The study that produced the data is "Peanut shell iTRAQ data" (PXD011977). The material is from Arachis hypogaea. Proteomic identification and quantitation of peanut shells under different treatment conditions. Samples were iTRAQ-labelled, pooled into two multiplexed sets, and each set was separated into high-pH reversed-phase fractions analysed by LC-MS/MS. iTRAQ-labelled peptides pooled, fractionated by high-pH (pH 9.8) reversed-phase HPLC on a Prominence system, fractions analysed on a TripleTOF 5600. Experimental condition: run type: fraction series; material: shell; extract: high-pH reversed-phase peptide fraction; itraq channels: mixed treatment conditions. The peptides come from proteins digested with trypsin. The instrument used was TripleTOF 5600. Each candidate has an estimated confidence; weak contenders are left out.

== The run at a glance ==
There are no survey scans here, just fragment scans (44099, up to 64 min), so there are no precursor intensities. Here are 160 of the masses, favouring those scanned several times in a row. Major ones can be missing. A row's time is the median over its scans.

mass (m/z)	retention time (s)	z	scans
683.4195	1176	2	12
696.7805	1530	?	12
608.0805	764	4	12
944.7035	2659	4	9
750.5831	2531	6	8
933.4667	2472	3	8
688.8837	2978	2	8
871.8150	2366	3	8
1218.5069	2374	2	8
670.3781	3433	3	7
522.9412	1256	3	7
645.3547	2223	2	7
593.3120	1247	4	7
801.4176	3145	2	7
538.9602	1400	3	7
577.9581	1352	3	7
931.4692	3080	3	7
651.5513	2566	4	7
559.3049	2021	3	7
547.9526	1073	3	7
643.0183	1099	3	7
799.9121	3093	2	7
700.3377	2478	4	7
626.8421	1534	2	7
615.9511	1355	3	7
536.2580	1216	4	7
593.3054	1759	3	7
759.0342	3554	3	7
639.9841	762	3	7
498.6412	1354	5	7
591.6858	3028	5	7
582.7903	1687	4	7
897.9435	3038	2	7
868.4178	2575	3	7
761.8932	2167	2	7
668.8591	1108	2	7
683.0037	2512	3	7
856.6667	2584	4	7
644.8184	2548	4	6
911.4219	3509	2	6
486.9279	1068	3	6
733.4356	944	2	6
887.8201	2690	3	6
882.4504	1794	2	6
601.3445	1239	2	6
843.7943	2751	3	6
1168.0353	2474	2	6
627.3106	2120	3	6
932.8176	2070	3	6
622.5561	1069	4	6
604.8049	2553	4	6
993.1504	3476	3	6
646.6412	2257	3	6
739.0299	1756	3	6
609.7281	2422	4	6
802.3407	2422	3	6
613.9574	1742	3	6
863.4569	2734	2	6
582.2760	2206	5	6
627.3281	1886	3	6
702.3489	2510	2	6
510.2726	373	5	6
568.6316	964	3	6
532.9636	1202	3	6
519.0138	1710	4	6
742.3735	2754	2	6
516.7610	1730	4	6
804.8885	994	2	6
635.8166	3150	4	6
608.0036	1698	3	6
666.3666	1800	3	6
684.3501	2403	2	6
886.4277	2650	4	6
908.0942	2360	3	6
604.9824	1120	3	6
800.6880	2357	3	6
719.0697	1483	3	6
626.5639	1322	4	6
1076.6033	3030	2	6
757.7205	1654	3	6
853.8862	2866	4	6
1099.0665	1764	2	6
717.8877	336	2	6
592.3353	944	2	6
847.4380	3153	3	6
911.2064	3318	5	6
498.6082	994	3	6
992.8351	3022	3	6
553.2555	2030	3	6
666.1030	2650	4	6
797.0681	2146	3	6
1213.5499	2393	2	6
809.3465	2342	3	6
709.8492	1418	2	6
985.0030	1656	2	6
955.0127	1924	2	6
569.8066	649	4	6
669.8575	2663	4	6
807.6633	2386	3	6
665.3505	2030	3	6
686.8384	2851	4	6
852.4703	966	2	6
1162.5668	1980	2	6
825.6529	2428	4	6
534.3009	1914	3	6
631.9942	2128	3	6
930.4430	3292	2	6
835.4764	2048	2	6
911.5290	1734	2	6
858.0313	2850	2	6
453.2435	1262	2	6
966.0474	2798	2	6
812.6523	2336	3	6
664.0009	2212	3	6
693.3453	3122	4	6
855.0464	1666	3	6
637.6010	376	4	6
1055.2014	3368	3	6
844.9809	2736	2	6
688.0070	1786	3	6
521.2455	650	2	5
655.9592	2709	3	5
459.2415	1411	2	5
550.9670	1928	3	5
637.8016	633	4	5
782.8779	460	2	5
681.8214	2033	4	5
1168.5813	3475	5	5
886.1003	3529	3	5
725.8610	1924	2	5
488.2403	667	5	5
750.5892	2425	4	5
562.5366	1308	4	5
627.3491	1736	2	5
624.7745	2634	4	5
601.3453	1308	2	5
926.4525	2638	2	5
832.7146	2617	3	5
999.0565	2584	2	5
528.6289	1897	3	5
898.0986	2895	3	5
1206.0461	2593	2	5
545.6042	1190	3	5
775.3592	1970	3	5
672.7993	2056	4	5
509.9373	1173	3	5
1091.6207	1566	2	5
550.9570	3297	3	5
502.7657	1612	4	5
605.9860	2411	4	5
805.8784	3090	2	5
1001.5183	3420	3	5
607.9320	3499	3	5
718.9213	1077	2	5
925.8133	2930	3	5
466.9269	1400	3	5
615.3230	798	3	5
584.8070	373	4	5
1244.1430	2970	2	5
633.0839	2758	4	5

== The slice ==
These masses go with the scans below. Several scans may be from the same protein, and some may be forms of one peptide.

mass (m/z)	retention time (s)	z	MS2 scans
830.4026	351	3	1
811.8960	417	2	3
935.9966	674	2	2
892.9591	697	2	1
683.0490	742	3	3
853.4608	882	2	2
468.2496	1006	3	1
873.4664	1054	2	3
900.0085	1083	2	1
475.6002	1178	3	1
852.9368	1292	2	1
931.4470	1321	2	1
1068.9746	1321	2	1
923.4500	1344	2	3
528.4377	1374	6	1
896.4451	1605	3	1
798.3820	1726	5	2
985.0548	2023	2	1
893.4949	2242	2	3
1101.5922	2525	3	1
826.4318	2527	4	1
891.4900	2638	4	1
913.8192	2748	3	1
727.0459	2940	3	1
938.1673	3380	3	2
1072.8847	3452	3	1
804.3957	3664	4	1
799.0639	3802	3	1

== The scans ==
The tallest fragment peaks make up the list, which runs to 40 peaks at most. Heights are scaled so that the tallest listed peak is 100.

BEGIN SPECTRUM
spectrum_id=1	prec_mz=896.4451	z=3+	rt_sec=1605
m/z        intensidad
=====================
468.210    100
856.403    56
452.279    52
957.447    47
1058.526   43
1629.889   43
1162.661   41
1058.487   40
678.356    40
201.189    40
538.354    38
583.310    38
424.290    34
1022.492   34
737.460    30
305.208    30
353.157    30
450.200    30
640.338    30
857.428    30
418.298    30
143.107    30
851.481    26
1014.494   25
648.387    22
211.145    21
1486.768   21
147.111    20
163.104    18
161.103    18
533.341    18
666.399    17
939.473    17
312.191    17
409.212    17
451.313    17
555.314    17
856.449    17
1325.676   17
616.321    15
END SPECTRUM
Fragment matches: 451.313 = y1 +K[+304.2054], 538.354 = y2 +S, 666.399 = y3 +Q, 737.460 = y4 +A, 851.481 = y5 +N, 1162.661 = y8 +PLT, 1629.889 = y13, 452.279 = b1 +[+304.2054]-F, 583.310 = b2 +M, 640.338 = b3 +G, 856.403 = b5 +TD, 957.447 = b6 +T, 1058.526 = b7 +T, 648.387 = y3-H2O, 857.428 = y14-NH3²⁺, 939.473 = b6-H2O, 424.290 = a1, 555.314 = a2, 312.191 = internal PLT, 305.208 = cleaved tag
Ranked matches:
1. [+304.2054]-FMGTDTTPPGTDPLTNAQSK[+304.2054] (0.99)
Source protein: Alpha/beta hydrolase fold-3 domain-containing protein (Ahy_A10g049432, A0A445B746)

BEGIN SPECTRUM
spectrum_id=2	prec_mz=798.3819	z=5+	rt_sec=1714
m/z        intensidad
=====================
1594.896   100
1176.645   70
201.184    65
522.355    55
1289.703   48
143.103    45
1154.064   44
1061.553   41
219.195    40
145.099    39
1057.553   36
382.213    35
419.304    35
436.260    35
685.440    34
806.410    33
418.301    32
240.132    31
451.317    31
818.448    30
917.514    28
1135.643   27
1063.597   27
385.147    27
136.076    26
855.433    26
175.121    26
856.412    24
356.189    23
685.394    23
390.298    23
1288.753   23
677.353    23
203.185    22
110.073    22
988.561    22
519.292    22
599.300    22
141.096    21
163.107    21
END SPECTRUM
Fragment matches: 451.317 = y1 +K[+304.2054], 522.355 = y2 +A, 988.561 = b6, 1135.643 = b7 +F, 1154.064 = b17²⁺, 1289.703 = b9-H2O, 110.073 = imm(H), 136.076 = imm(Y)
Ranked matches:
1. [+304.2054]-RIEDVAFATANQHYEQEPDGDGGSAVQLYAK[+304.2054] (0.60)
Source protein: WPP domain-containing protein (Ahy_A09g042320, A0A445BFI2), if the peptide is right

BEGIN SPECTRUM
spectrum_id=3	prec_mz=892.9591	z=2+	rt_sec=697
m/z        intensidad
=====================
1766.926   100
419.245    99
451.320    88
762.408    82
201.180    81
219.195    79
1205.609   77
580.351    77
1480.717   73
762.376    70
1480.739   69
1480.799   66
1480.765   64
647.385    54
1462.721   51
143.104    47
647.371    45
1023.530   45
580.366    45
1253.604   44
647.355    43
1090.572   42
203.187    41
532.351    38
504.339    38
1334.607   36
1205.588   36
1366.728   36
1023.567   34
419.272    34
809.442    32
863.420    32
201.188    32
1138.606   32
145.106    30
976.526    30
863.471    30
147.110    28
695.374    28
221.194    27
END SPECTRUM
Fragment matches: 451.320 = y1 +K[+304.2054], 580.366 = y2 +E, 809.442 = y4 +ND, 1023.567 = y6 +TI, 1138.606 = y7 +D, 1253.604 = y8 +D, 647.371 = b3 +[+304.2054]-NLD, 762.408 = b4 +D, 976.526 = b6 +TI, 1090.572 = b7 +N, 1205.588 = b8 +D, 504.339 = a2
Ranked matches:
1. [+304.2054]-NLDDTINDEK[+304.2054] (0.99)
Source protein: Polyadenylate-binding protein (Ahy_A06g030930, A0A445CXW8)

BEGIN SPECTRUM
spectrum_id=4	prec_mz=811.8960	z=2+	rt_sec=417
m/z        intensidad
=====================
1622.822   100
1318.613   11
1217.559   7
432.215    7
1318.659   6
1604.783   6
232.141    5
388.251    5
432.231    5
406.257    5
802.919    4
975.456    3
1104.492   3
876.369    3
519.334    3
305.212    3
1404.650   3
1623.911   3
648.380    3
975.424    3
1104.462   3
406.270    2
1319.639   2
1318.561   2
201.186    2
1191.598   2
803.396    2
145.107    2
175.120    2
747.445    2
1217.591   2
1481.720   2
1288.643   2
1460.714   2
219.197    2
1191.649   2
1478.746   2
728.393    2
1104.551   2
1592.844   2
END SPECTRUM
Fragment matches: 175.120 = y1 +R, 232.141 = y2 +G, 432.215 = y4 +AE, 876.369 = y8, 975.456 = y9 +V, 1104.492 = y10 +E, 1217.591 = y11 +I, 406.257 = b1 +[+304.2054]-T, 519.334 = b2 +I, 648.380 = b3 +E, 747.445 = b4 +V, 1191.598 = b8, 802.919 = precursor-H2O²⁺, 803.396 = precursor-NH3²⁺, 1622.822 = precursor, 305.212 = cleaved tag
Ranked matches:
1. [+304.2054]-TIEVNNTDAEGR (0.99)
Source protein: Cytosol aminopeptidase domain-containing protein (Ahy_A01g001368, A0A445EN18)

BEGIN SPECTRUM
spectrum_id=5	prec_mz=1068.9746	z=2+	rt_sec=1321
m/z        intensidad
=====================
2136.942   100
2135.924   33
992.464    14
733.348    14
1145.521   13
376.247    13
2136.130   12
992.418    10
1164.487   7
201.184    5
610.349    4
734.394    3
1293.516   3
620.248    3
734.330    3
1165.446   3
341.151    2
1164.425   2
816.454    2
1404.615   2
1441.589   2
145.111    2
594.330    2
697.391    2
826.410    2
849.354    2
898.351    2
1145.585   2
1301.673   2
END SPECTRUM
Fragment matches: 733.348 = y7, 992.418 = y10 +GSD, 1164.487 = y12 +GN[+0.9840], 1293.516 = y13 +E, 376.247 = b1 +[+304.2054]-A, 610.349 = b3 +YA, 697.391 = b4 +S, 1145.521 = b8, 1404.615 = b11 +GSD
Ranked matches:
1. [+304.2054]-AYASFEGN[+0.9840]GSDGGSRDEL (0.90)
Source protein: N-acyl-aliphatic-L-amino acid amidohydrolase (Ahy_A04g018980, A0A445DF26)

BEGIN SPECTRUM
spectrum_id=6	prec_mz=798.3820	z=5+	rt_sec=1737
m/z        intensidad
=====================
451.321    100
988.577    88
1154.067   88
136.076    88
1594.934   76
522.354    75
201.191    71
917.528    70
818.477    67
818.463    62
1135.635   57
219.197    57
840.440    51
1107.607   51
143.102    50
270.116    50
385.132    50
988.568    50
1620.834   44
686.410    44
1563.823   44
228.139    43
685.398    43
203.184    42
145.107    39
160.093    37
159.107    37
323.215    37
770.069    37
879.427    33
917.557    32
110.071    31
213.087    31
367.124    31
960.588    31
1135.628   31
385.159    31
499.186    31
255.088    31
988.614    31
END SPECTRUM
Fragment matches: 451.321 = y1 +K[+304.2054], 522.354 = y2 +A, 818.463 = b4, 917.528 = b5 +V, 988.577 = b6 +A, 1135.635 = b7 +F, 1620.834 = b12, 1154.067 = b17²⁺, 686.410 = b3-NH3, 385.132 = internal PDGD, 110.071 = imm(H), 136.076 = imm(Y)
Ranked matches:
1. [+304.2054]-RIEDVAFATANQHYEQEPDGDGGSAVQLYAK[+304.2054] (0.90)
Source protein: WPP domain-containing protein (Ahy_A09g042320, A0A445BFI2)

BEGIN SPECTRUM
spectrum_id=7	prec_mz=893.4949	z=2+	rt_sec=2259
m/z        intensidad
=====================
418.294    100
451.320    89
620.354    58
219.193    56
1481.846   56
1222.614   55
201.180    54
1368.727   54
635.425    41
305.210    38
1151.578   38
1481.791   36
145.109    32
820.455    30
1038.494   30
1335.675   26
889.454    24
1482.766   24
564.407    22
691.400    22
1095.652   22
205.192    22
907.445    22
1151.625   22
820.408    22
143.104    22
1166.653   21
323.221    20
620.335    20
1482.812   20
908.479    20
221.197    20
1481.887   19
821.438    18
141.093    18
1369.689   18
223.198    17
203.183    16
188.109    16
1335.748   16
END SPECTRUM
Fragment matches: 451.320 = y1 +K[+304.2054], 564.407 = y2 +L, 635.425 = y3 +A, 1095.652 = y7, 1166.653 = y8 +A, 1368.727 = y10 +SD, 418.294 = b1 +[+304.2054]-L, 620.354 = b3 +SD, 691.400 = b4 +A, 907.445 = b6 +ES, 1038.494 = b7 +M, 1151.578 = b8 +I, 1222.614 = b9 +A, 889.454 = b6-H2O, 305.210 = cleaved tag
Ranked matches:
1. [+304.2054]-LSDAESMIALK[+304.2054] (0.99)
Source protein: NADH dehydrogenase [ubiquinone] iron-sulfur protein 1, mitochondrial (Ahy_B03g062966, A0A444ZVU5)

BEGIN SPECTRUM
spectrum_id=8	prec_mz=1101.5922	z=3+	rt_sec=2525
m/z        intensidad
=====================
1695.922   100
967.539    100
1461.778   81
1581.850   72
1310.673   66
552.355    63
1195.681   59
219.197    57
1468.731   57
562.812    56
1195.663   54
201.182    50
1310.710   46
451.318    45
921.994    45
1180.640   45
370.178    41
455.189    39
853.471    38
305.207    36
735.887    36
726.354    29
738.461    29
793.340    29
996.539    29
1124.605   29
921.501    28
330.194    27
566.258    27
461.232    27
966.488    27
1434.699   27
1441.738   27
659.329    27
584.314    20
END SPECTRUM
Fragment matches: 451.318 = y1 +K[+304.2054], 552.355 = y2 +T, 738.461 = y4 +SV, 967.539 = y6 +ND, 1180.640 = y8 +NV, 1124.605 = b6, 562.812 = b6²⁺, 1195.663 = b7 +A, 1310.673 = b8 +N[+0.9840], 1468.731 = b10 +GT, 1581.850 = b11 +L, 921.501 = b13²⁺ +LF, 726.354 = b10-NH3²⁺, 996.539 = b15-H2O²⁺
Ranked matches:
1. [+304.2054]-RLYQMQAN[+0.9840]GTLLFPAINVNDSVTK[+304.2054] (0.85)
Source protein: Adenosylhomocysteinase (Ahy_B03g061767, A0A444ZRU7)

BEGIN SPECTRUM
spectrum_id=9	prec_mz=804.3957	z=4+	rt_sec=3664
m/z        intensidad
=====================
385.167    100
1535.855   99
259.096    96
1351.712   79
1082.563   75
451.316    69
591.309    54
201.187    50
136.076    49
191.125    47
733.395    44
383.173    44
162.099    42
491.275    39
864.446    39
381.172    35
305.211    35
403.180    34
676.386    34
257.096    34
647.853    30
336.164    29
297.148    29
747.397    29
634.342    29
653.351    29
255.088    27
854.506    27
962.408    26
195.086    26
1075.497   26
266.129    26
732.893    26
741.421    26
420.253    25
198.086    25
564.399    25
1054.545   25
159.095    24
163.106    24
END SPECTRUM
Fragment matches: 491.275 = b2 +[+304.2054]-GE, 1082.563 = b8, 591.309 = b9²⁺ +V, 647.853 = b10²⁺ +L, 1351.712 = b11 +G, 1535.855 = b13 +IA, 305.211 = cleaved tag
Ranked matches:
1. [+304.2054]-GETHQGPAVLGIAMVAM[+15.9949]AEELGLEMAIR (0.25)
2. [+304.2054]-GETHQGPAVLGIAMVAMAEELGLEM[+15.9949]AIR (0.25)
3. [+304.2054]-GETHQGPAVLGIAM[+15.9949]VAMAEELGLEMAIR (0.10)
Source protein: 26S proteasome non-ATPase regulatory subunit 2 homolog (Ahy_A03g015199, A0A445E060), if the peptide is right

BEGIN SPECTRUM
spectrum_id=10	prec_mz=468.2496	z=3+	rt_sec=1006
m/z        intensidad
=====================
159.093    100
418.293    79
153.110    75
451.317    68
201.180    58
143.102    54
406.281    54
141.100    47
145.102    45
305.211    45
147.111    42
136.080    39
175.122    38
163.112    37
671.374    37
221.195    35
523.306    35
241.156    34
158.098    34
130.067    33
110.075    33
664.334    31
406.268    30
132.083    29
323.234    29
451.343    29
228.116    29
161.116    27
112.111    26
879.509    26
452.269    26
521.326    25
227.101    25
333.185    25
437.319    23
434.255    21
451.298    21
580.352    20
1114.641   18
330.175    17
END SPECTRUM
Fragment matches: none made
Ranked matches: unassigned

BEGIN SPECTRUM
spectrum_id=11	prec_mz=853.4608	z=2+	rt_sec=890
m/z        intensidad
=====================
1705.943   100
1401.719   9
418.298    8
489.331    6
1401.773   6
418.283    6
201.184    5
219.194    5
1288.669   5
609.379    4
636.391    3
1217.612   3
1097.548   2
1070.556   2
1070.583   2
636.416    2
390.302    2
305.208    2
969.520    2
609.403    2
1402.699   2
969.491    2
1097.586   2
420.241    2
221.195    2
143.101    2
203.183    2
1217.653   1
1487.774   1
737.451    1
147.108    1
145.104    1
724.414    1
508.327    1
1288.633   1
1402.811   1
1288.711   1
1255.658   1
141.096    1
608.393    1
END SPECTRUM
Fragment matches: 609.379 = y3 +TGK[+304.2054], 724.414 = y4 +D, 969.520 = y7 +GST, 1070.556 = y8 +T, 1217.612 = y9 +F, 1288.669 = y10 +A, 418.298 = b1 +[+304.2054]-L, 489.331 = b2 +A, 636.391 = b3 +F, 737.451 = b4 +T, 1097.586 = b8, 1255.658 = b10 +TG, 390.302 = a1
Ranked matches:
1. [+304.2054]-LAFTGSTDTGK[+304.2054] (0.99)
Source protein: aldehyde dehydrogenase (NAD(+)) (Ahy_B03g062736, A0A444ZVP7)

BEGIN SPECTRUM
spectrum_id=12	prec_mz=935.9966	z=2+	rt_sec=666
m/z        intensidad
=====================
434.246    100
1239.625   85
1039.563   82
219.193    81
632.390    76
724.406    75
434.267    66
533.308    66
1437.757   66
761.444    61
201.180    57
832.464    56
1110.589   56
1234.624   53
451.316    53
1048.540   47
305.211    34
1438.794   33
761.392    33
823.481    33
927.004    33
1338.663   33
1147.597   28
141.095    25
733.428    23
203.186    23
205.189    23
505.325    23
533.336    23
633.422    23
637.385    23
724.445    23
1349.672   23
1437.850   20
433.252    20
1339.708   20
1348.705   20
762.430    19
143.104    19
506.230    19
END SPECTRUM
Fragment matches: 451.316 = y1 +K[+304.2054], 637.385 = y3 +GE, 724.406 = y4 +S, 823.481 = y5 +V, 1039.563 = y7 +SE, 1110.589 = y8 +A, 1239.625 = y9 +E, 1437.757 = y11 +VV, 434.246 = b1 +[+304.2054]-E, 632.390 = b3 +VV, 761.444 = b4 +E, 832.464 = b5 +A, 1048.540 = b7 +SE, 1147.597 = b8 +V, 1234.624 = b9 +S, 505.325 = a2, 927.004 = precursor-H2O²⁺, 305.211 = cleaved tag
Ranked matches:
1. [+304.2054]-EVVEASEVSGEK[+304.2054] (0.99)
Source protein: Cytosol aminopeptidase domain-containing protein (Ahy_A01g001368, A0A445EN18)

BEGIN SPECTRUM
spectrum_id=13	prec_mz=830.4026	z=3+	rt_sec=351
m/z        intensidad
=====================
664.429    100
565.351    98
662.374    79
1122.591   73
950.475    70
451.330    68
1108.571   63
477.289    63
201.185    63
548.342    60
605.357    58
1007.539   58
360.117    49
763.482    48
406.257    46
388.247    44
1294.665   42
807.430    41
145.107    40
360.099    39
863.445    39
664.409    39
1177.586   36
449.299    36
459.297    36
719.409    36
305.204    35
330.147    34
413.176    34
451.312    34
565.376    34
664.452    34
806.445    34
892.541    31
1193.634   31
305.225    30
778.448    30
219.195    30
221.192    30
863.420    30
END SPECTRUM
Fragment matches: 451.312 = y1 +K[+304.2054], 565.351 = y2 +N, 664.429 = y3 +V, 892.541 = y5 +EV, 1122.591 = y7 +N[+0.9840]D, 1193.634 = y8 +A, 1294.665 = y9 +T, 406.257 = b1 +[+304.2054]-T, 477.289 = b2 +A, 548.342 = b3 +A, 605.357 = b4 +G, 662.374 = b5 +G, 719.409 = b6 +G, 806.445 = b7 +S, 863.445 = b8 +G, 950.475 = b9 +S, 1108.571 = b11 +GT, 1177.586 = b12-H2O, 449.299 = a2
Ranked matches:
1. [+304.2054]-TAAGGGSGSGTSTAN[+0.9840]DEVVNK[+304.2054] (0.95)
Source protein: 26S proteasome non-ATPase regulatory subunit 2 homolog (Ahy_A03g015199, A0A445E060)

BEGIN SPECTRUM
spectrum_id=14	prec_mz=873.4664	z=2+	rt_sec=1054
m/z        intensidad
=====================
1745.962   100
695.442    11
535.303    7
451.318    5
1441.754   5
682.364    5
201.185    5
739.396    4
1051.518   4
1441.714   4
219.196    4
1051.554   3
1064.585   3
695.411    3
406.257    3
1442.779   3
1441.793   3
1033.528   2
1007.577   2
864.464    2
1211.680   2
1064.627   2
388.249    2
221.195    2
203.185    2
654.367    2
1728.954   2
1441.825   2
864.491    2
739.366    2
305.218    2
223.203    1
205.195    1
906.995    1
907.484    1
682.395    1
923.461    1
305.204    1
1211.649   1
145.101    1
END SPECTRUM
Fragment matches: 451.318 = y1 +K[+304.2054], 695.442 = y3 +PF, 1007.577 = y6 +PSQ, 1064.585 = y7 +G, 1211.680 = y8 +F, 406.257 = b1 +[+304.2054]-T, 535.303 = b2 +E, 682.364 = b3 +F, 739.396 = b4 +G, 923.461 = b6 +PS, 1051.554 = b7 +Q, 1033.528 = b7-H2O, 654.367 = a3, 864.491 = precursor-H2O²⁺, 1745.962 = precursor
Ranked matches:
1. [+304.2054]-TEFGPSQPFK[+304.2054] (0.99)
Source protein: Adenosylhomocysteinase (Ahy_B03g061767, A0A444ZRU7)

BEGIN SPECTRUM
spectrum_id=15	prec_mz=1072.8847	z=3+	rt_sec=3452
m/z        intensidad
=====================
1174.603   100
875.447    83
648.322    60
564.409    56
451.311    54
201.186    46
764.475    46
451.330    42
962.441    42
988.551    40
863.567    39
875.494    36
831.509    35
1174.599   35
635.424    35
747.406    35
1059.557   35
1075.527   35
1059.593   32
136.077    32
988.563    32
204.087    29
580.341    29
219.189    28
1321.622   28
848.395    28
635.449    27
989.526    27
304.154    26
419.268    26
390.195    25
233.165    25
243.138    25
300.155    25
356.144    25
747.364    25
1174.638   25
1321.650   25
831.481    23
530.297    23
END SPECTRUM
Fragment matches: 451.311 = y1 +K[+304.2054], 564.409 = y2 +I, 635.449 = y3 +A, 764.475 = y4 +E, 863.567 = y5 +V, 648.322 = b3 +[+304.2054]-NND, 747.406 = b4 +V, 875.447 = b5 +Q, 988.551 = b6 +L, 1059.557 = b7 +A, 1174.599 = b8 +D, 1321.650 = b9 +F, 580.341 = y8-H2O²⁺, 300.155 = internal LAD
Ranked matches:
1. [+304.2054]-NNDVQLADFIESEFLGEQVEAIK[+304.2054] (0.99)
Source protein: Ferritin (Ahy_B10g102490, A0A444X217)

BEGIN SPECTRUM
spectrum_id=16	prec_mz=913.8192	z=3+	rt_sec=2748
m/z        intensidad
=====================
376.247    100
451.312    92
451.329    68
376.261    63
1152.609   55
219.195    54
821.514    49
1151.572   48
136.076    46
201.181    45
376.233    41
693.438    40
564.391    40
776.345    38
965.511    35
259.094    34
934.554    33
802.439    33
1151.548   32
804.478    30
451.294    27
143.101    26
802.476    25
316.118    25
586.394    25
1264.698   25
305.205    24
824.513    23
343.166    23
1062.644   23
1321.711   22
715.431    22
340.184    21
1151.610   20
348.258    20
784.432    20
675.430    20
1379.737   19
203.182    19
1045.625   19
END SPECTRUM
Fragment matches: 451.312 = y1 +K[+304.2054], 693.438 = y3 +EI, 821.514 = y4 +Q, 1062.644 = y6 +QI, 376.247 = b1 +[+304.2054]-A, 586.394 = b3 +PL, 715.431 = b4 +E, 802.476 = b5 +S, 965.511 = b6 +Y, 1151.572 = b8 +AD, 1264.698 = b9 +I, 1321.711 = b10 +G, 675.430 = y3-H2O, 804.478 = y4-NH3, 1045.625 = y6-NH3, 348.258 = a1, 340.184 = internal PLE, 136.076 = imm(Y)
Ranked matches:
1. [+304.2054]-APLESYADIGGLDAQIQEIK[+304.2054] (0.99)
Source protein: AAA+ ATPase domain-containing protein (Ahy_A06g027839, A0A445CPZ1)

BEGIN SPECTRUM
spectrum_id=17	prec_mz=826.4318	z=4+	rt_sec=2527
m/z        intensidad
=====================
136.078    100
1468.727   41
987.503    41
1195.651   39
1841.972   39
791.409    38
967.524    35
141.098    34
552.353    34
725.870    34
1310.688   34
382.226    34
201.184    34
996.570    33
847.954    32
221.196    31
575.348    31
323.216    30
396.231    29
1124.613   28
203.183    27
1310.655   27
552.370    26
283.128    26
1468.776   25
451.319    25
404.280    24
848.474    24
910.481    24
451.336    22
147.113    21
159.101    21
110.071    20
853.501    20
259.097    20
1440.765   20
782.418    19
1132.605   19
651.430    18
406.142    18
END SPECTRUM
The same neutral mass as scan 8, in a different charge state and at about the same time. Recurring here: that scan's b6, b7, b8, y1 and y6.
Fragment matches: 451.319 = y1 +K[+304.2054], 552.370 = y2 +T, 651.430 = y3 +V, 853.501 = y5 +DS, 967.524 = y6 +N, 996.570 = b5, 1124.613 = b6 +Q, 1195.651 = b7 +A, 1310.688 = b8 +N[+0.9840], 1468.776 = b10 +GT, 791.409 = b11²⁺ +L, 847.954 = b12²⁺ +L, 1841.972 = b13 +F, 725.870 = b10-H2O²⁺, 782.418 = b11-H2O²⁺, 136.078 = imm(Y)
Ranked matches:
1. [+304.2054]-RLYQMQAN[+0.9840]GTLLFPAINVNDSVTK[+304.2054] (0.95)
Source protein: Adenosylhomocysteinase (Ahy_B03g061767, A0A444ZRU7)

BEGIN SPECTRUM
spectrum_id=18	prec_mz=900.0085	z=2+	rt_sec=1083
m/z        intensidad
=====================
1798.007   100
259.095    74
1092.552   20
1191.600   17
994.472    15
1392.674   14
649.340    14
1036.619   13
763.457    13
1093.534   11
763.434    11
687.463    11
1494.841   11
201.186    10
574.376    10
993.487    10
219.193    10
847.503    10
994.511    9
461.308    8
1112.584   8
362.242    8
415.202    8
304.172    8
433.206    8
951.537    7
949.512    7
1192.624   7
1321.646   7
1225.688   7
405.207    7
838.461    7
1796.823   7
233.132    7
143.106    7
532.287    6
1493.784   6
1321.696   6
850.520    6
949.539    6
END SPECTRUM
Fragment matches: 763.457 = y5, 949.512 = y7 +GE, 1112.584 = y8 +Y, 1225.688 = y9 +L, 461.308 = b2 +[+304.2054]-GV, 574.376 = b3 +I, 687.463 = b4 +L, 850.520 = b5 +Y, 1321.696 = y10-NH3
Ranked matches:
1. [+304.2054]-GVILYGEPGTGK[+304.2054] (0.90)
Source protein: AAA+ ATPase domain-containing protein (Ahy_A06g027839, A0A445CPZ1)

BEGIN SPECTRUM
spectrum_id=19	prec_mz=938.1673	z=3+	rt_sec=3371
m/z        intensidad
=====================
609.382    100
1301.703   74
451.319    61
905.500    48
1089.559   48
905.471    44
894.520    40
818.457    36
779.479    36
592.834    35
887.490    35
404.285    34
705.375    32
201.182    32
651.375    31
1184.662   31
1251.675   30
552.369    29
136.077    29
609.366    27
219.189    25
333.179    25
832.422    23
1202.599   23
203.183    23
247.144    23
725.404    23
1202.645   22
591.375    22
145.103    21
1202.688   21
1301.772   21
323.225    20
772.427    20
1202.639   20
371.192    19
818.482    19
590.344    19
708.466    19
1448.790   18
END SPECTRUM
Fragment matches: 451.319 = y1 +K[+304.2054], 552.369 = y2 +T, 609.382 = y3 +G, 708.466 = y4 +V, 779.479 = y5 +A, 894.520 = y6 +D, 1251.675 = y9 +DEI, 404.285 = b1 +[+304.2054]-V, 590.344 = b3 +AD, 705.375 = b4 +D, 818.457 = b5 +L, 905.500 = b6 +S, 1089.559 = b8 +PS, 1202.645 = b9 +I, 1301.703 = b10 +V, 1448.790 = b11 +F, 591.375 = y3-H2O, 887.490 = b6-H2O, 1184.662 = b9-H2O, 247.144 = internal VF
Ranked matches:
1. [+304.2054]-VADDLSPSIVFIDEIDAVGTK[+304.2054] (0.99)
Source protein: AAA+ ATPase domain-containing protein (Ahy_A06g027839, A0A445CPZ1)

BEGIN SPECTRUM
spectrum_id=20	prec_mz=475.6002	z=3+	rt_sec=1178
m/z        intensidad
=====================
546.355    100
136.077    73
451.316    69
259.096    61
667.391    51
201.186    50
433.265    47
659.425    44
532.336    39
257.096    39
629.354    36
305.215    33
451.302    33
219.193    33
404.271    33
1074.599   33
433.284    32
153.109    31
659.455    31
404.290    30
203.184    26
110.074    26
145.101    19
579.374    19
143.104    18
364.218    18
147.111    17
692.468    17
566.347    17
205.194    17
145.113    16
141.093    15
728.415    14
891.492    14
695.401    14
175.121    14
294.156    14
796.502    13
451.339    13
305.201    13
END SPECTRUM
Fragment matches: 175.121 = y1 +R, 629.354 = y5, 728.415 = y6 +V, 891.492 = y7 +Y, 433.265 = b1 +[+304.2054]-Q, 532.336 = b2 +V, 695.401 = b3 +Y, 294.156 = internal VGH, 110.074 = imm(H), 136.077 = imm(Y)
Ranked matches:
1. [+304.2054]-QVYVGHFLR as its M+2 isotope (0.98)
Source protein: Polyadenylate-binding protein (Ahy_A06g030930, A0A445CXW8)

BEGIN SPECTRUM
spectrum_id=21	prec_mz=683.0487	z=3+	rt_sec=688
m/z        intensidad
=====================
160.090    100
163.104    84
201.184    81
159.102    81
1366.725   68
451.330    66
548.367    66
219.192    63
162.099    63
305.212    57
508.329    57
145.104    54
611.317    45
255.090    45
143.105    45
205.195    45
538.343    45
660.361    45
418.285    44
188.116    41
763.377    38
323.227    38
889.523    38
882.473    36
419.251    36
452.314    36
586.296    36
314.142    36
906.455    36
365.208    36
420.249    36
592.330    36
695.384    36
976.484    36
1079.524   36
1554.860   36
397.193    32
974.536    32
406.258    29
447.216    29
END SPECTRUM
Fragment matches: none made
Ranked matches: no reliable match

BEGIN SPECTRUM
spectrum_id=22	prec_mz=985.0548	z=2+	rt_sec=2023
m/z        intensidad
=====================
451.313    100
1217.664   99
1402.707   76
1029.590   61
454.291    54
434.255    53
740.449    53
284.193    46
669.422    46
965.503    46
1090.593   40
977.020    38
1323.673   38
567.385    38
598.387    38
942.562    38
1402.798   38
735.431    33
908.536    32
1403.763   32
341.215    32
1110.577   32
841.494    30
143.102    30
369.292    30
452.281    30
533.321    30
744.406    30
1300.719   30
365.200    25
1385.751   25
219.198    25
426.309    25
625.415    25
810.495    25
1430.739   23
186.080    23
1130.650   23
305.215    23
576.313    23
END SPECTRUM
Fragment matches: 451.313 = y1 +K[+304.2054], 598.387 = y2 +F, 669.422 = y3 +A, 740.449 = y4 +A, 841.494 = y5 +T, 942.562 = y6 +T, 1029.590 = y7 +S, 1130.650 = y8 +T, 1217.664 = y9 +S, 284.193 = b3 +IGL, 567.385 = b6 +IGL, 1300.719 = b14, 735.431 = b8-NH3, 341.215 = internal GLIG
Ranked matches:
1. IGLIGLGQSTSTTAAFK[+304.2054] (0.99)
Source protein: a variant or close relative of Cytosol aminopeptidase domain-containing protein (Ahy_A01g001368, A0A445EN18)

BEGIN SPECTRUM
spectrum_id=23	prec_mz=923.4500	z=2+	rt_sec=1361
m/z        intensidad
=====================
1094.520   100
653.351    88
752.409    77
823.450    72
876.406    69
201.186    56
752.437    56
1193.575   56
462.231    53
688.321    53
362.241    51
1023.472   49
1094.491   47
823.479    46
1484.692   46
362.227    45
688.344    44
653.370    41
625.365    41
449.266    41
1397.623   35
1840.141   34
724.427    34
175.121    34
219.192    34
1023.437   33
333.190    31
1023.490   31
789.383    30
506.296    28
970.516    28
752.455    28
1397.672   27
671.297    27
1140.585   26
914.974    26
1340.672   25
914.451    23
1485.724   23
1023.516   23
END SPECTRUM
Fragment matches: 175.121 = y1 +R, 333.190 = y3 +AS, 462.231 = y4 +E, 688.321 = y6 +PE, 789.383 = y7 +T, 876.406 = y8 +S, 1023.472 = y9 +F, 1094.520 = y10 +A, 1193.575 = y11 +V, 1340.672 = y12 +F, 1397.672 = y13 +G, 1484.692 = y14 +S, 362.227 = b1 +[+304.2054]-G, 449.266 = b2 +S, 506.296 = b3 +G, 653.351 = b4 +F, 752.437 = b5 +V, 823.450 = b6 +A, 970.516 = b7 +F, 671.297 = y6-NH3, 1140.585 = b9-H2O, 625.365 = a4, 724.427 = a5, 914.451 = precursor-H2O²⁺
Ranked matches:
1. [+304.2054]-GSGFVAFSTPEEASR (0.99)
Source protein: a variant or close relative of Polyadenylate-binding protein (Ahy_A06g030930, A0A445CXW8)

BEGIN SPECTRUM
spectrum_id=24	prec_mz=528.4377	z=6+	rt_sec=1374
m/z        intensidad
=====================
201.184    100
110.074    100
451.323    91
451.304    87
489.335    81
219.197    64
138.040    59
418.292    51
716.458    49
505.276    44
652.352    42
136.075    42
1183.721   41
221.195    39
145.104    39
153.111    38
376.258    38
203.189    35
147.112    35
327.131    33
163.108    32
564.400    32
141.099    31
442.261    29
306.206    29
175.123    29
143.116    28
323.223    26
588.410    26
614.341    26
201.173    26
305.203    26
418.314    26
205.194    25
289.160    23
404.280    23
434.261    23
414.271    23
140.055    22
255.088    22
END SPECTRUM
Fragment matches: none made
Ranked matches: not identified

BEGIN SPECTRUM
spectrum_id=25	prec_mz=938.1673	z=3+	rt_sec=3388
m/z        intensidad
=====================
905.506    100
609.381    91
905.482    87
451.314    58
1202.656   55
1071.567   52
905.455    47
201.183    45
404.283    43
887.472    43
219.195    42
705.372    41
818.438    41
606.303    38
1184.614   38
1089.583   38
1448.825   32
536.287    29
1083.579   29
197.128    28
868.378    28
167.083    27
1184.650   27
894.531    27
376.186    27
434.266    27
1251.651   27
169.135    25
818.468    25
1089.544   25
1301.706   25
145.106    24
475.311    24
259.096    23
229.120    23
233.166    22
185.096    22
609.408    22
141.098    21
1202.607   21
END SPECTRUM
The same precursor as scan 19 and at about the same time. The peaks in common include that scan's b5, b6, b9, b10, y1, y3, y6 and y9.
Fragment matches: 451.314 = y1 +K[+304.2054], 609.381 = y3 +GT, 894.531 = y6 +DAV, 1251.651 = y9 +DEI, 404.283 = b1 +[+304.2054]-V, 475.311 = b2 +A, 705.372 = b4 +DD, 818.468 = b5 +L, 905.482 = b6 +S, 1089.583 = b8 +PS, 1202.656 = b9 +I, 1301.706 = b10 +V, 887.472 = b6-H2O, 1071.567 = b8-H2O, 1184.650 = b9-H2O, 376.186 = internal FID
Ranked matches:
1. [+304.2054]-VADDLSPSIVFIDEIDAVGTK[+304.2054] (0.99)
Source protein: AAA+ ATPase domain-containing protein (Ahy_A06g027839, A0A445CPZ1)

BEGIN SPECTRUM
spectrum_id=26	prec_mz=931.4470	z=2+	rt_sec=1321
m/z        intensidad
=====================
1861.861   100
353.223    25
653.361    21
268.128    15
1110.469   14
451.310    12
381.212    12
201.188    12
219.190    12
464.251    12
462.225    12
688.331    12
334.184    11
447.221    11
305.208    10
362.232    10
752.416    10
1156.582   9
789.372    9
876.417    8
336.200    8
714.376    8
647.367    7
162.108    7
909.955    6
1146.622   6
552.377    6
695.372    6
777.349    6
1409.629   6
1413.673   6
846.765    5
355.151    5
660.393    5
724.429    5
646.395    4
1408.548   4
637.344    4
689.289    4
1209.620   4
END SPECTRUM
Fragment matches: 462.225 = y4, 688.331 = y6 +PE, 789.372 = y7 +T, 876.417 = y8 +S, 1413.673 = y13, 362.232 = b1 +[+304.2054]-G, 653.361 = b4 +SGF, 752.416 = b5 +V, 1156.582 = b9-H2O, 724.429 = a5
Ranked matches:
1. [+304.2054]-GSGFVSFSTPEEASR (0.99)
Source protein: Polyadenylate-binding protein (Ahy_A06g030930, A0A445CXW8)

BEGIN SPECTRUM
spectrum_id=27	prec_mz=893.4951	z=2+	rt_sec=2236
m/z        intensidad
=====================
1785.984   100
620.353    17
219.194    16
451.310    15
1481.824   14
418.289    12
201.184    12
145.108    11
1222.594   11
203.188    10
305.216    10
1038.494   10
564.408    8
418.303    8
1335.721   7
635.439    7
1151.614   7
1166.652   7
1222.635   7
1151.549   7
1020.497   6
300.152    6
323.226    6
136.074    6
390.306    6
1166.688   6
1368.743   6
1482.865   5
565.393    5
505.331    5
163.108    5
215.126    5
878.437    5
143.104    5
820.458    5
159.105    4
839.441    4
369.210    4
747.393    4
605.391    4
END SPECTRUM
Same precursor as scan 7 and at about the same time. The peaks in common include that scan's b1, b3, b7, b9, y1, y2, y3 and y10.
Fragment matches: 451.310 = y1 +K[+304.2054], 564.408 = y2 +L, 635.439 = y3 +A, 1166.688 = y8, 1368.743 = y10 +SD, 418.303 = b1 +[+304.2054]-L, 505.331 = b2 +S, 620.353 = b3 +D, 1038.494 = b7, 1151.614 = b8 +I, 1222.635 = b9 +A, 1335.721 = b10 +L, 1020.497 = b7-H2O, 390.306 = a1, 305.216 = cleaved tag
Ranked matches:
1. [+304.2054]-LSDAESMIALK[+304.2054] (0.99)
Source protein: NADH dehydrogenase [ubiquinone] iron-sulfur protein 1, mitochondrial (Ahy_B03g062966, A0A444ZVU5)

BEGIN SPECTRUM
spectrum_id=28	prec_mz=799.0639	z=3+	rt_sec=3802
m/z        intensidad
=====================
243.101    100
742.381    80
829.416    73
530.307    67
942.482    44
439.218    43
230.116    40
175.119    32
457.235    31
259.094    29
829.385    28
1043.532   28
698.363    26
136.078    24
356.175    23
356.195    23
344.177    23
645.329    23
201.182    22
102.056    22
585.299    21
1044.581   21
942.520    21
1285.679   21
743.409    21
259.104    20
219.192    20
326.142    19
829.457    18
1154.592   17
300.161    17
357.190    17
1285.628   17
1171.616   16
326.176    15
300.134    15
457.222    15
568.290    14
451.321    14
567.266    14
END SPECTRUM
Fragment matches: 175.119 = y1 +R, 530.307 = y5, 645.329 = y6 +D, 742.381 = y7 +P, 829.416 = y8 +S, 942.482 = y9 +L, 1043.532 = y10 +T, 1171.616 = y11 +Q, 1285.628 = y12 +N, 243.101 = b2 +[+42.0106]-AE, 356.175 = b3 +L, 457.235 = b4 +T, 585.299 = b5 +Q, 698.363 = b6 +I, 1154.592 = y11-NH3, 439.218 = b4-H2O, 567.266 = b5-H2O, 356.195 = internal LNQ, 102.056 = imm(E)
Ranked matches:
1. [+42.0106]-AELTQIADLLNQTLSPDANAVR (0.99)
Source protein: Importin N-terminal domain-containing protein (Ahy_B03g065670, A0A445A258)

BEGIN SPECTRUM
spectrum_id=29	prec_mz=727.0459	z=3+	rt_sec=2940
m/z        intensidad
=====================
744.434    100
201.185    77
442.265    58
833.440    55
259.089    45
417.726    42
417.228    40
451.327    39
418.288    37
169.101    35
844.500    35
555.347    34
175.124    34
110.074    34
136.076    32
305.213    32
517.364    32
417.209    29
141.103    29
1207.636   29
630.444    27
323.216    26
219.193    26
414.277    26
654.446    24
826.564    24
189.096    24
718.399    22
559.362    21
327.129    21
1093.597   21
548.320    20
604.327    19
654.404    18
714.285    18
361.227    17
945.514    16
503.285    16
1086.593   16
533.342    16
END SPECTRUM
Fragment matches: 559.362 = y5, 744.434 = y7 +GQ, 1086.593 = y10 +NQ[+0.9840]V, 442.265 = b1 +[+304.2054]-H, 555.347 = b2 +L, 833.440 = b4 +YD, 417.228 = b4²⁺, 1093.597 = b6 +LF, 1207.636 = b7 +N, 604.327 = b7²⁺, 414.277 = a1, 110.074 = imm(H), 136.076 = imm(Y), 305.213 = cleaved tag, 417.726 = b4²⁺ isotope
Ranked matches:
1. [+304.2054]-HLYDLFNQ[+0.9840]VGQVVSVR (0.40)
2. [+304.2054]-HLYDLFNQVGQVVSVR as its M+1 isotope (0.15)
Source protein: Polyadenylate-binding protein (Ahy_A06g030930, A0A445CXW8), if the peptide is right

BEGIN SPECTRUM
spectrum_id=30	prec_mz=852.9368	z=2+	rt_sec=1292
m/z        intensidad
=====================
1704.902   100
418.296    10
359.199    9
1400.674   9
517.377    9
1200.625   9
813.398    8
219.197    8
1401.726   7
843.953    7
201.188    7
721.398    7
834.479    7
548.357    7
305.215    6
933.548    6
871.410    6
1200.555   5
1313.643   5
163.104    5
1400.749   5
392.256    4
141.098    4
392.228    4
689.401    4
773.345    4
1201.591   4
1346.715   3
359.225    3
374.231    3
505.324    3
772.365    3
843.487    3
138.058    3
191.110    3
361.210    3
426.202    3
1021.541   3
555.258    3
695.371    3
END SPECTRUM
Fragment matches: 359.199 = y3 +SPR, 772.365 = y8, 871.410 = y9 +V, 1313.643 = y13, 505.324 = b2 +[+304.2054]-SL, 721.398 = b4 +SE, 834.479 = b5 +I, 933.548 = b6 +V, 1346.715 = b11, 843.953 = precursor-H2O²⁺, 1704.902 = precursor
Ranked matches:
1. [+304.2054]-SLSEIVGGSPDSPR (0.90)
Source protein: PWWP domain-containing protein (Ahy_B09g098359, A0A444XR19)

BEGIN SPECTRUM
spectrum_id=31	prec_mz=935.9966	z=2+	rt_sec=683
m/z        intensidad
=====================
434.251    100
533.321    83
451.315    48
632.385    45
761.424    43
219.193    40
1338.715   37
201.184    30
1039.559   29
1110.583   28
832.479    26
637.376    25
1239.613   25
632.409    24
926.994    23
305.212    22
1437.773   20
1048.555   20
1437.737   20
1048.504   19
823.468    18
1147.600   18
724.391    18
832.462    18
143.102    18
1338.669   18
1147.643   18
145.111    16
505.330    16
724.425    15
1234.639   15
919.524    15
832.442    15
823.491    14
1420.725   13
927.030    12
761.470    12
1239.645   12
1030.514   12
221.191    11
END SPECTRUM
The same precursor as scan 12 and at about the same time. Recurring here: scan 12's b9, y1, y3, y5, y7, y8, y9 and y11.
Fragment matches: 451.315 = y1 +K[+304.2054], 637.376 = y3 +GE, 724.425 = y4 +S, 823.491 = y5 +V, 1039.559 = y7 +SE, 1110.583 = y8 +A, 1239.645 = y9 +E, 1338.715 = y10 +V, 1437.773 = y11 +V, 434.251 = b1 +[+304.2054]-E, 533.321 = b2 +V, 632.385 = b3 +V, 761.424 = b4 +E, 832.479 = b5 +A, 1048.555 = b7 +SE, 1147.600 = b8 +V, 1234.639 = b9 +S, 1420.725 = b11 +GE, 505.330 = a2, 926.994 = precursor-H2O²⁺, 305.212 = cleaved tag
Ranked matches:
1. [+304.2054]-EVVEASEVSGEK[+304.2054] (0.99)
Source protein: Cytosol aminopeptidase domain-containing protein (Ahy_A01g001368, A0A445EN18)

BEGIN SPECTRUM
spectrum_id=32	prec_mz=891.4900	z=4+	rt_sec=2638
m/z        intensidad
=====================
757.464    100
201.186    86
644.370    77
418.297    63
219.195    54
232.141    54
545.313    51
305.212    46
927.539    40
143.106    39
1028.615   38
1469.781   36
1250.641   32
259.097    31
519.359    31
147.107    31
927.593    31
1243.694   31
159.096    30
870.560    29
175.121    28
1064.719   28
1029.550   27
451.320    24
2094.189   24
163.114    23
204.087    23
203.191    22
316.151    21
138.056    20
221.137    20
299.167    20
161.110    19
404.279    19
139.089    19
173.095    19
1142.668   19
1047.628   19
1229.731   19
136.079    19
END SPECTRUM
Fragment matches: 175.121 = y1 +R, 232.141 = y2 +G, 545.313 = y5 +LAE, 644.370 = y6 +V, 757.464 = y7 +I, 1028.615 = y10 +TGI, 1142.668 = y11 +N, 1243.694 = y12 +T, 1469.781 = y14 +PE, 1029.550 = y18²⁺, 418.297 = b1 +[+304.2054]-I, 1064.719 = b4 +TIK[+304.2054], 1047.628 = b12²⁺, 305.212 = cleaved tag
Ranked matches:
1. [+304.2054]-ITIK[+304.2054]PQTDRWVFPETNTGIIVLAEGR (0.90)
Source protein: Adenosylhomocysteinase (Ahy_B03g061767, A0A444ZRU7)

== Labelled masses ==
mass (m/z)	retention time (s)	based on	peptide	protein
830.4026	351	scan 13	[+304.2054]-TAAGGGSGSGTSTAN[+0.9840]DEVVNK[+304.2054]	26S proteasome non-ATPase regulatory subunit 2 homolog (A0A445E060)
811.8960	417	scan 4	[+304.2054]-TIEVNNTDAEGR	Cytosol aminopeptidase domain-containing protein (A0A445EN18)
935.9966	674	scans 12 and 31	[+304.2054]-EVVEASEVSGEK[+304.2054]	Cytosol aminopeptidase domain-containing protein (A0A445EN18)
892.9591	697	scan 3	[+304.2054]-NLDDTINDEK[+304.2054]	Polyadenylate-binding protein (A0A445CXW8)
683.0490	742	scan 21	unlabelled	-
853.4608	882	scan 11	[+304.2054]-LAFTGSTDTGK[+304.2054]	aldehyde dehydrogenase (NAD(+)) (A0A444ZVP7)
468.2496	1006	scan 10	unlabelled	-
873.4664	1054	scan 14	[+304.2054]-TEFGPSQPFK[+304.2054]	Adenosylhomocysteinase (A0A444ZRU7)
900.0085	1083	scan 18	[+304.2054]-GVILYGEPGTGK[+304.2054]	AAA+ ATPase domain-containing protein (A0A445CPZ1)
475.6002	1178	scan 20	[+304.2054]-QVYVGHFLR as its M+2 isotope	Polyadenylate-binding protein (A0A445CXW8)
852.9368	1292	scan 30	[+304.2054]-SLSEIVGGSPDSPR	PWWP domain-containing protein (A0A444XR19)
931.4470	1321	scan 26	[+304.2054]-GSGFVSFSTPEEASR	Polyadenylate-binding protein (A0A445CXW8)
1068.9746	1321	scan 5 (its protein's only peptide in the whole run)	[+304.2054]-AYASFEGN[+0.9840]GSDGGSRDEL	N-acyl-aliphatic-L-amino acid amidohydrolase (A0A445DF26) (rests on one peptide)
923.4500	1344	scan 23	[+304.2054]-GSGFVAFSTPEEASR	a variant or close relative of Polyadenylate-binding protein (A0A445CXW8)
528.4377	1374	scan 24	unlabelled	-
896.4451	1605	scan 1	[+304.2054]-FMGTDTTPPGTDPLTNAQSK[+304.2054]	Alpha/beta hydrolase fold-3 domain-containing protein (A0A445B746)
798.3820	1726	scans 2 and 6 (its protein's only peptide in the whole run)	[+304.2054]-RIEDVAFATANQHYEQEPDGDGGSAVQLYAK[+304.2054]	WPP domain-containing protein (A0A445BFI2) (rests on one peptide)
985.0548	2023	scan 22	IGLIGLGQSTSTTAAFK[+304.2054]	a variant or close relative of Cytosol aminopeptidase domain-containing protein (A0A445EN18)
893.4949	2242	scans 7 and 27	[+304.2054]-LSDAESMIALK[+304.2054]	NADH dehydrogenase [ubiquinone] iron-sulfur protein 1, mitochondrial (A0A444ZVU5)
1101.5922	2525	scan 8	[+304.2054]-RLYQMQAN[+0.9840]GTLLFPAINVNDSVTK[+304.2054]	Adenosylhomocysteinase (A0A444ZRU7)
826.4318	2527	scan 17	[+304.2054]-RLYQMQAN[+0.9840]GTLLFPAINVNDSVTK[+304.2054]	Adenosylhomocysteinase (A0A444ZRU7)
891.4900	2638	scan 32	[+304.2054]-ITIK[+304.2054]PQTDRWVFPETNTGIIVLAEGR	Adenosylhomocysteinase (A0A444ZRU7)
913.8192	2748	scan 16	[+304.2054]-APLESYADIGGLDAQIQEIK[+304.2054]	AAA+ ATPase domain-containing protein (A0A445CPZ1)
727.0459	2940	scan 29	[+304.2054]-HLYDLFNQ[+0.9840]VGQVVSVR (only a guess)	Polyadenylate-binding protein (A0A445CXW8), if the peptide is right
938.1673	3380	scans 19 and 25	[+304.2054]-VADDLSPSIVFIDEIDAVGTK[+304.2054]	AAA+ ATPase domain-containing protein (A0A445CPZ1)
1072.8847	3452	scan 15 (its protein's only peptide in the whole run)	[+304.2054]-NNDVQLADFIESEFLGEQVEAIK[+304.2054]	Ferritin (A0A444X217) (rests on one peptide)
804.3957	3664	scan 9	[+304.2054]-GETHQGPAVLGIAMVAM[+15.9949]AEELGLEMAIR (only a guess)	26S proteasome non-ATPase regulatory subunit 2 homolog (A0A445E060), if the peptide is right
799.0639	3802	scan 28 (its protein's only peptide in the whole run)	[+42.0106]-AELTQIADLLNQTLSPDANAVR	Importin N-terminal domain-containing protein (A0A445A258) (rests on one peptide)

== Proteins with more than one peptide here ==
- Scans 3, 20, 23 and 26: 4 peptides of Polyadenylate-binding protein (Ahy_A06g030930, A0A445CXW8) or of its close relatives. Scan 29 may belong here too.
- Scans 4, 12, 22 and 31: 3 peptides of Cytosol aminopeptidase domain-containing protein (Ahy_A01g001368, A0A445EN18) or of its close relatives.
- Scans 8, 14, 17 and 32: 3 peptides of Adenosylhomocysteinase (Ahy_B03g061767, A0A444ZRU7). These scans cover residues 44-53, 212-235 and 369-394 of its 485 residues.
- Scans 16, 18, 19 and 25: 3 peptides of AAA+ ATPase domain-containing protein (Ahy_A06g027839, A0A445CPZ1). These scans cover residues 185-204, 227-238 and 279-299 of its 446 residues.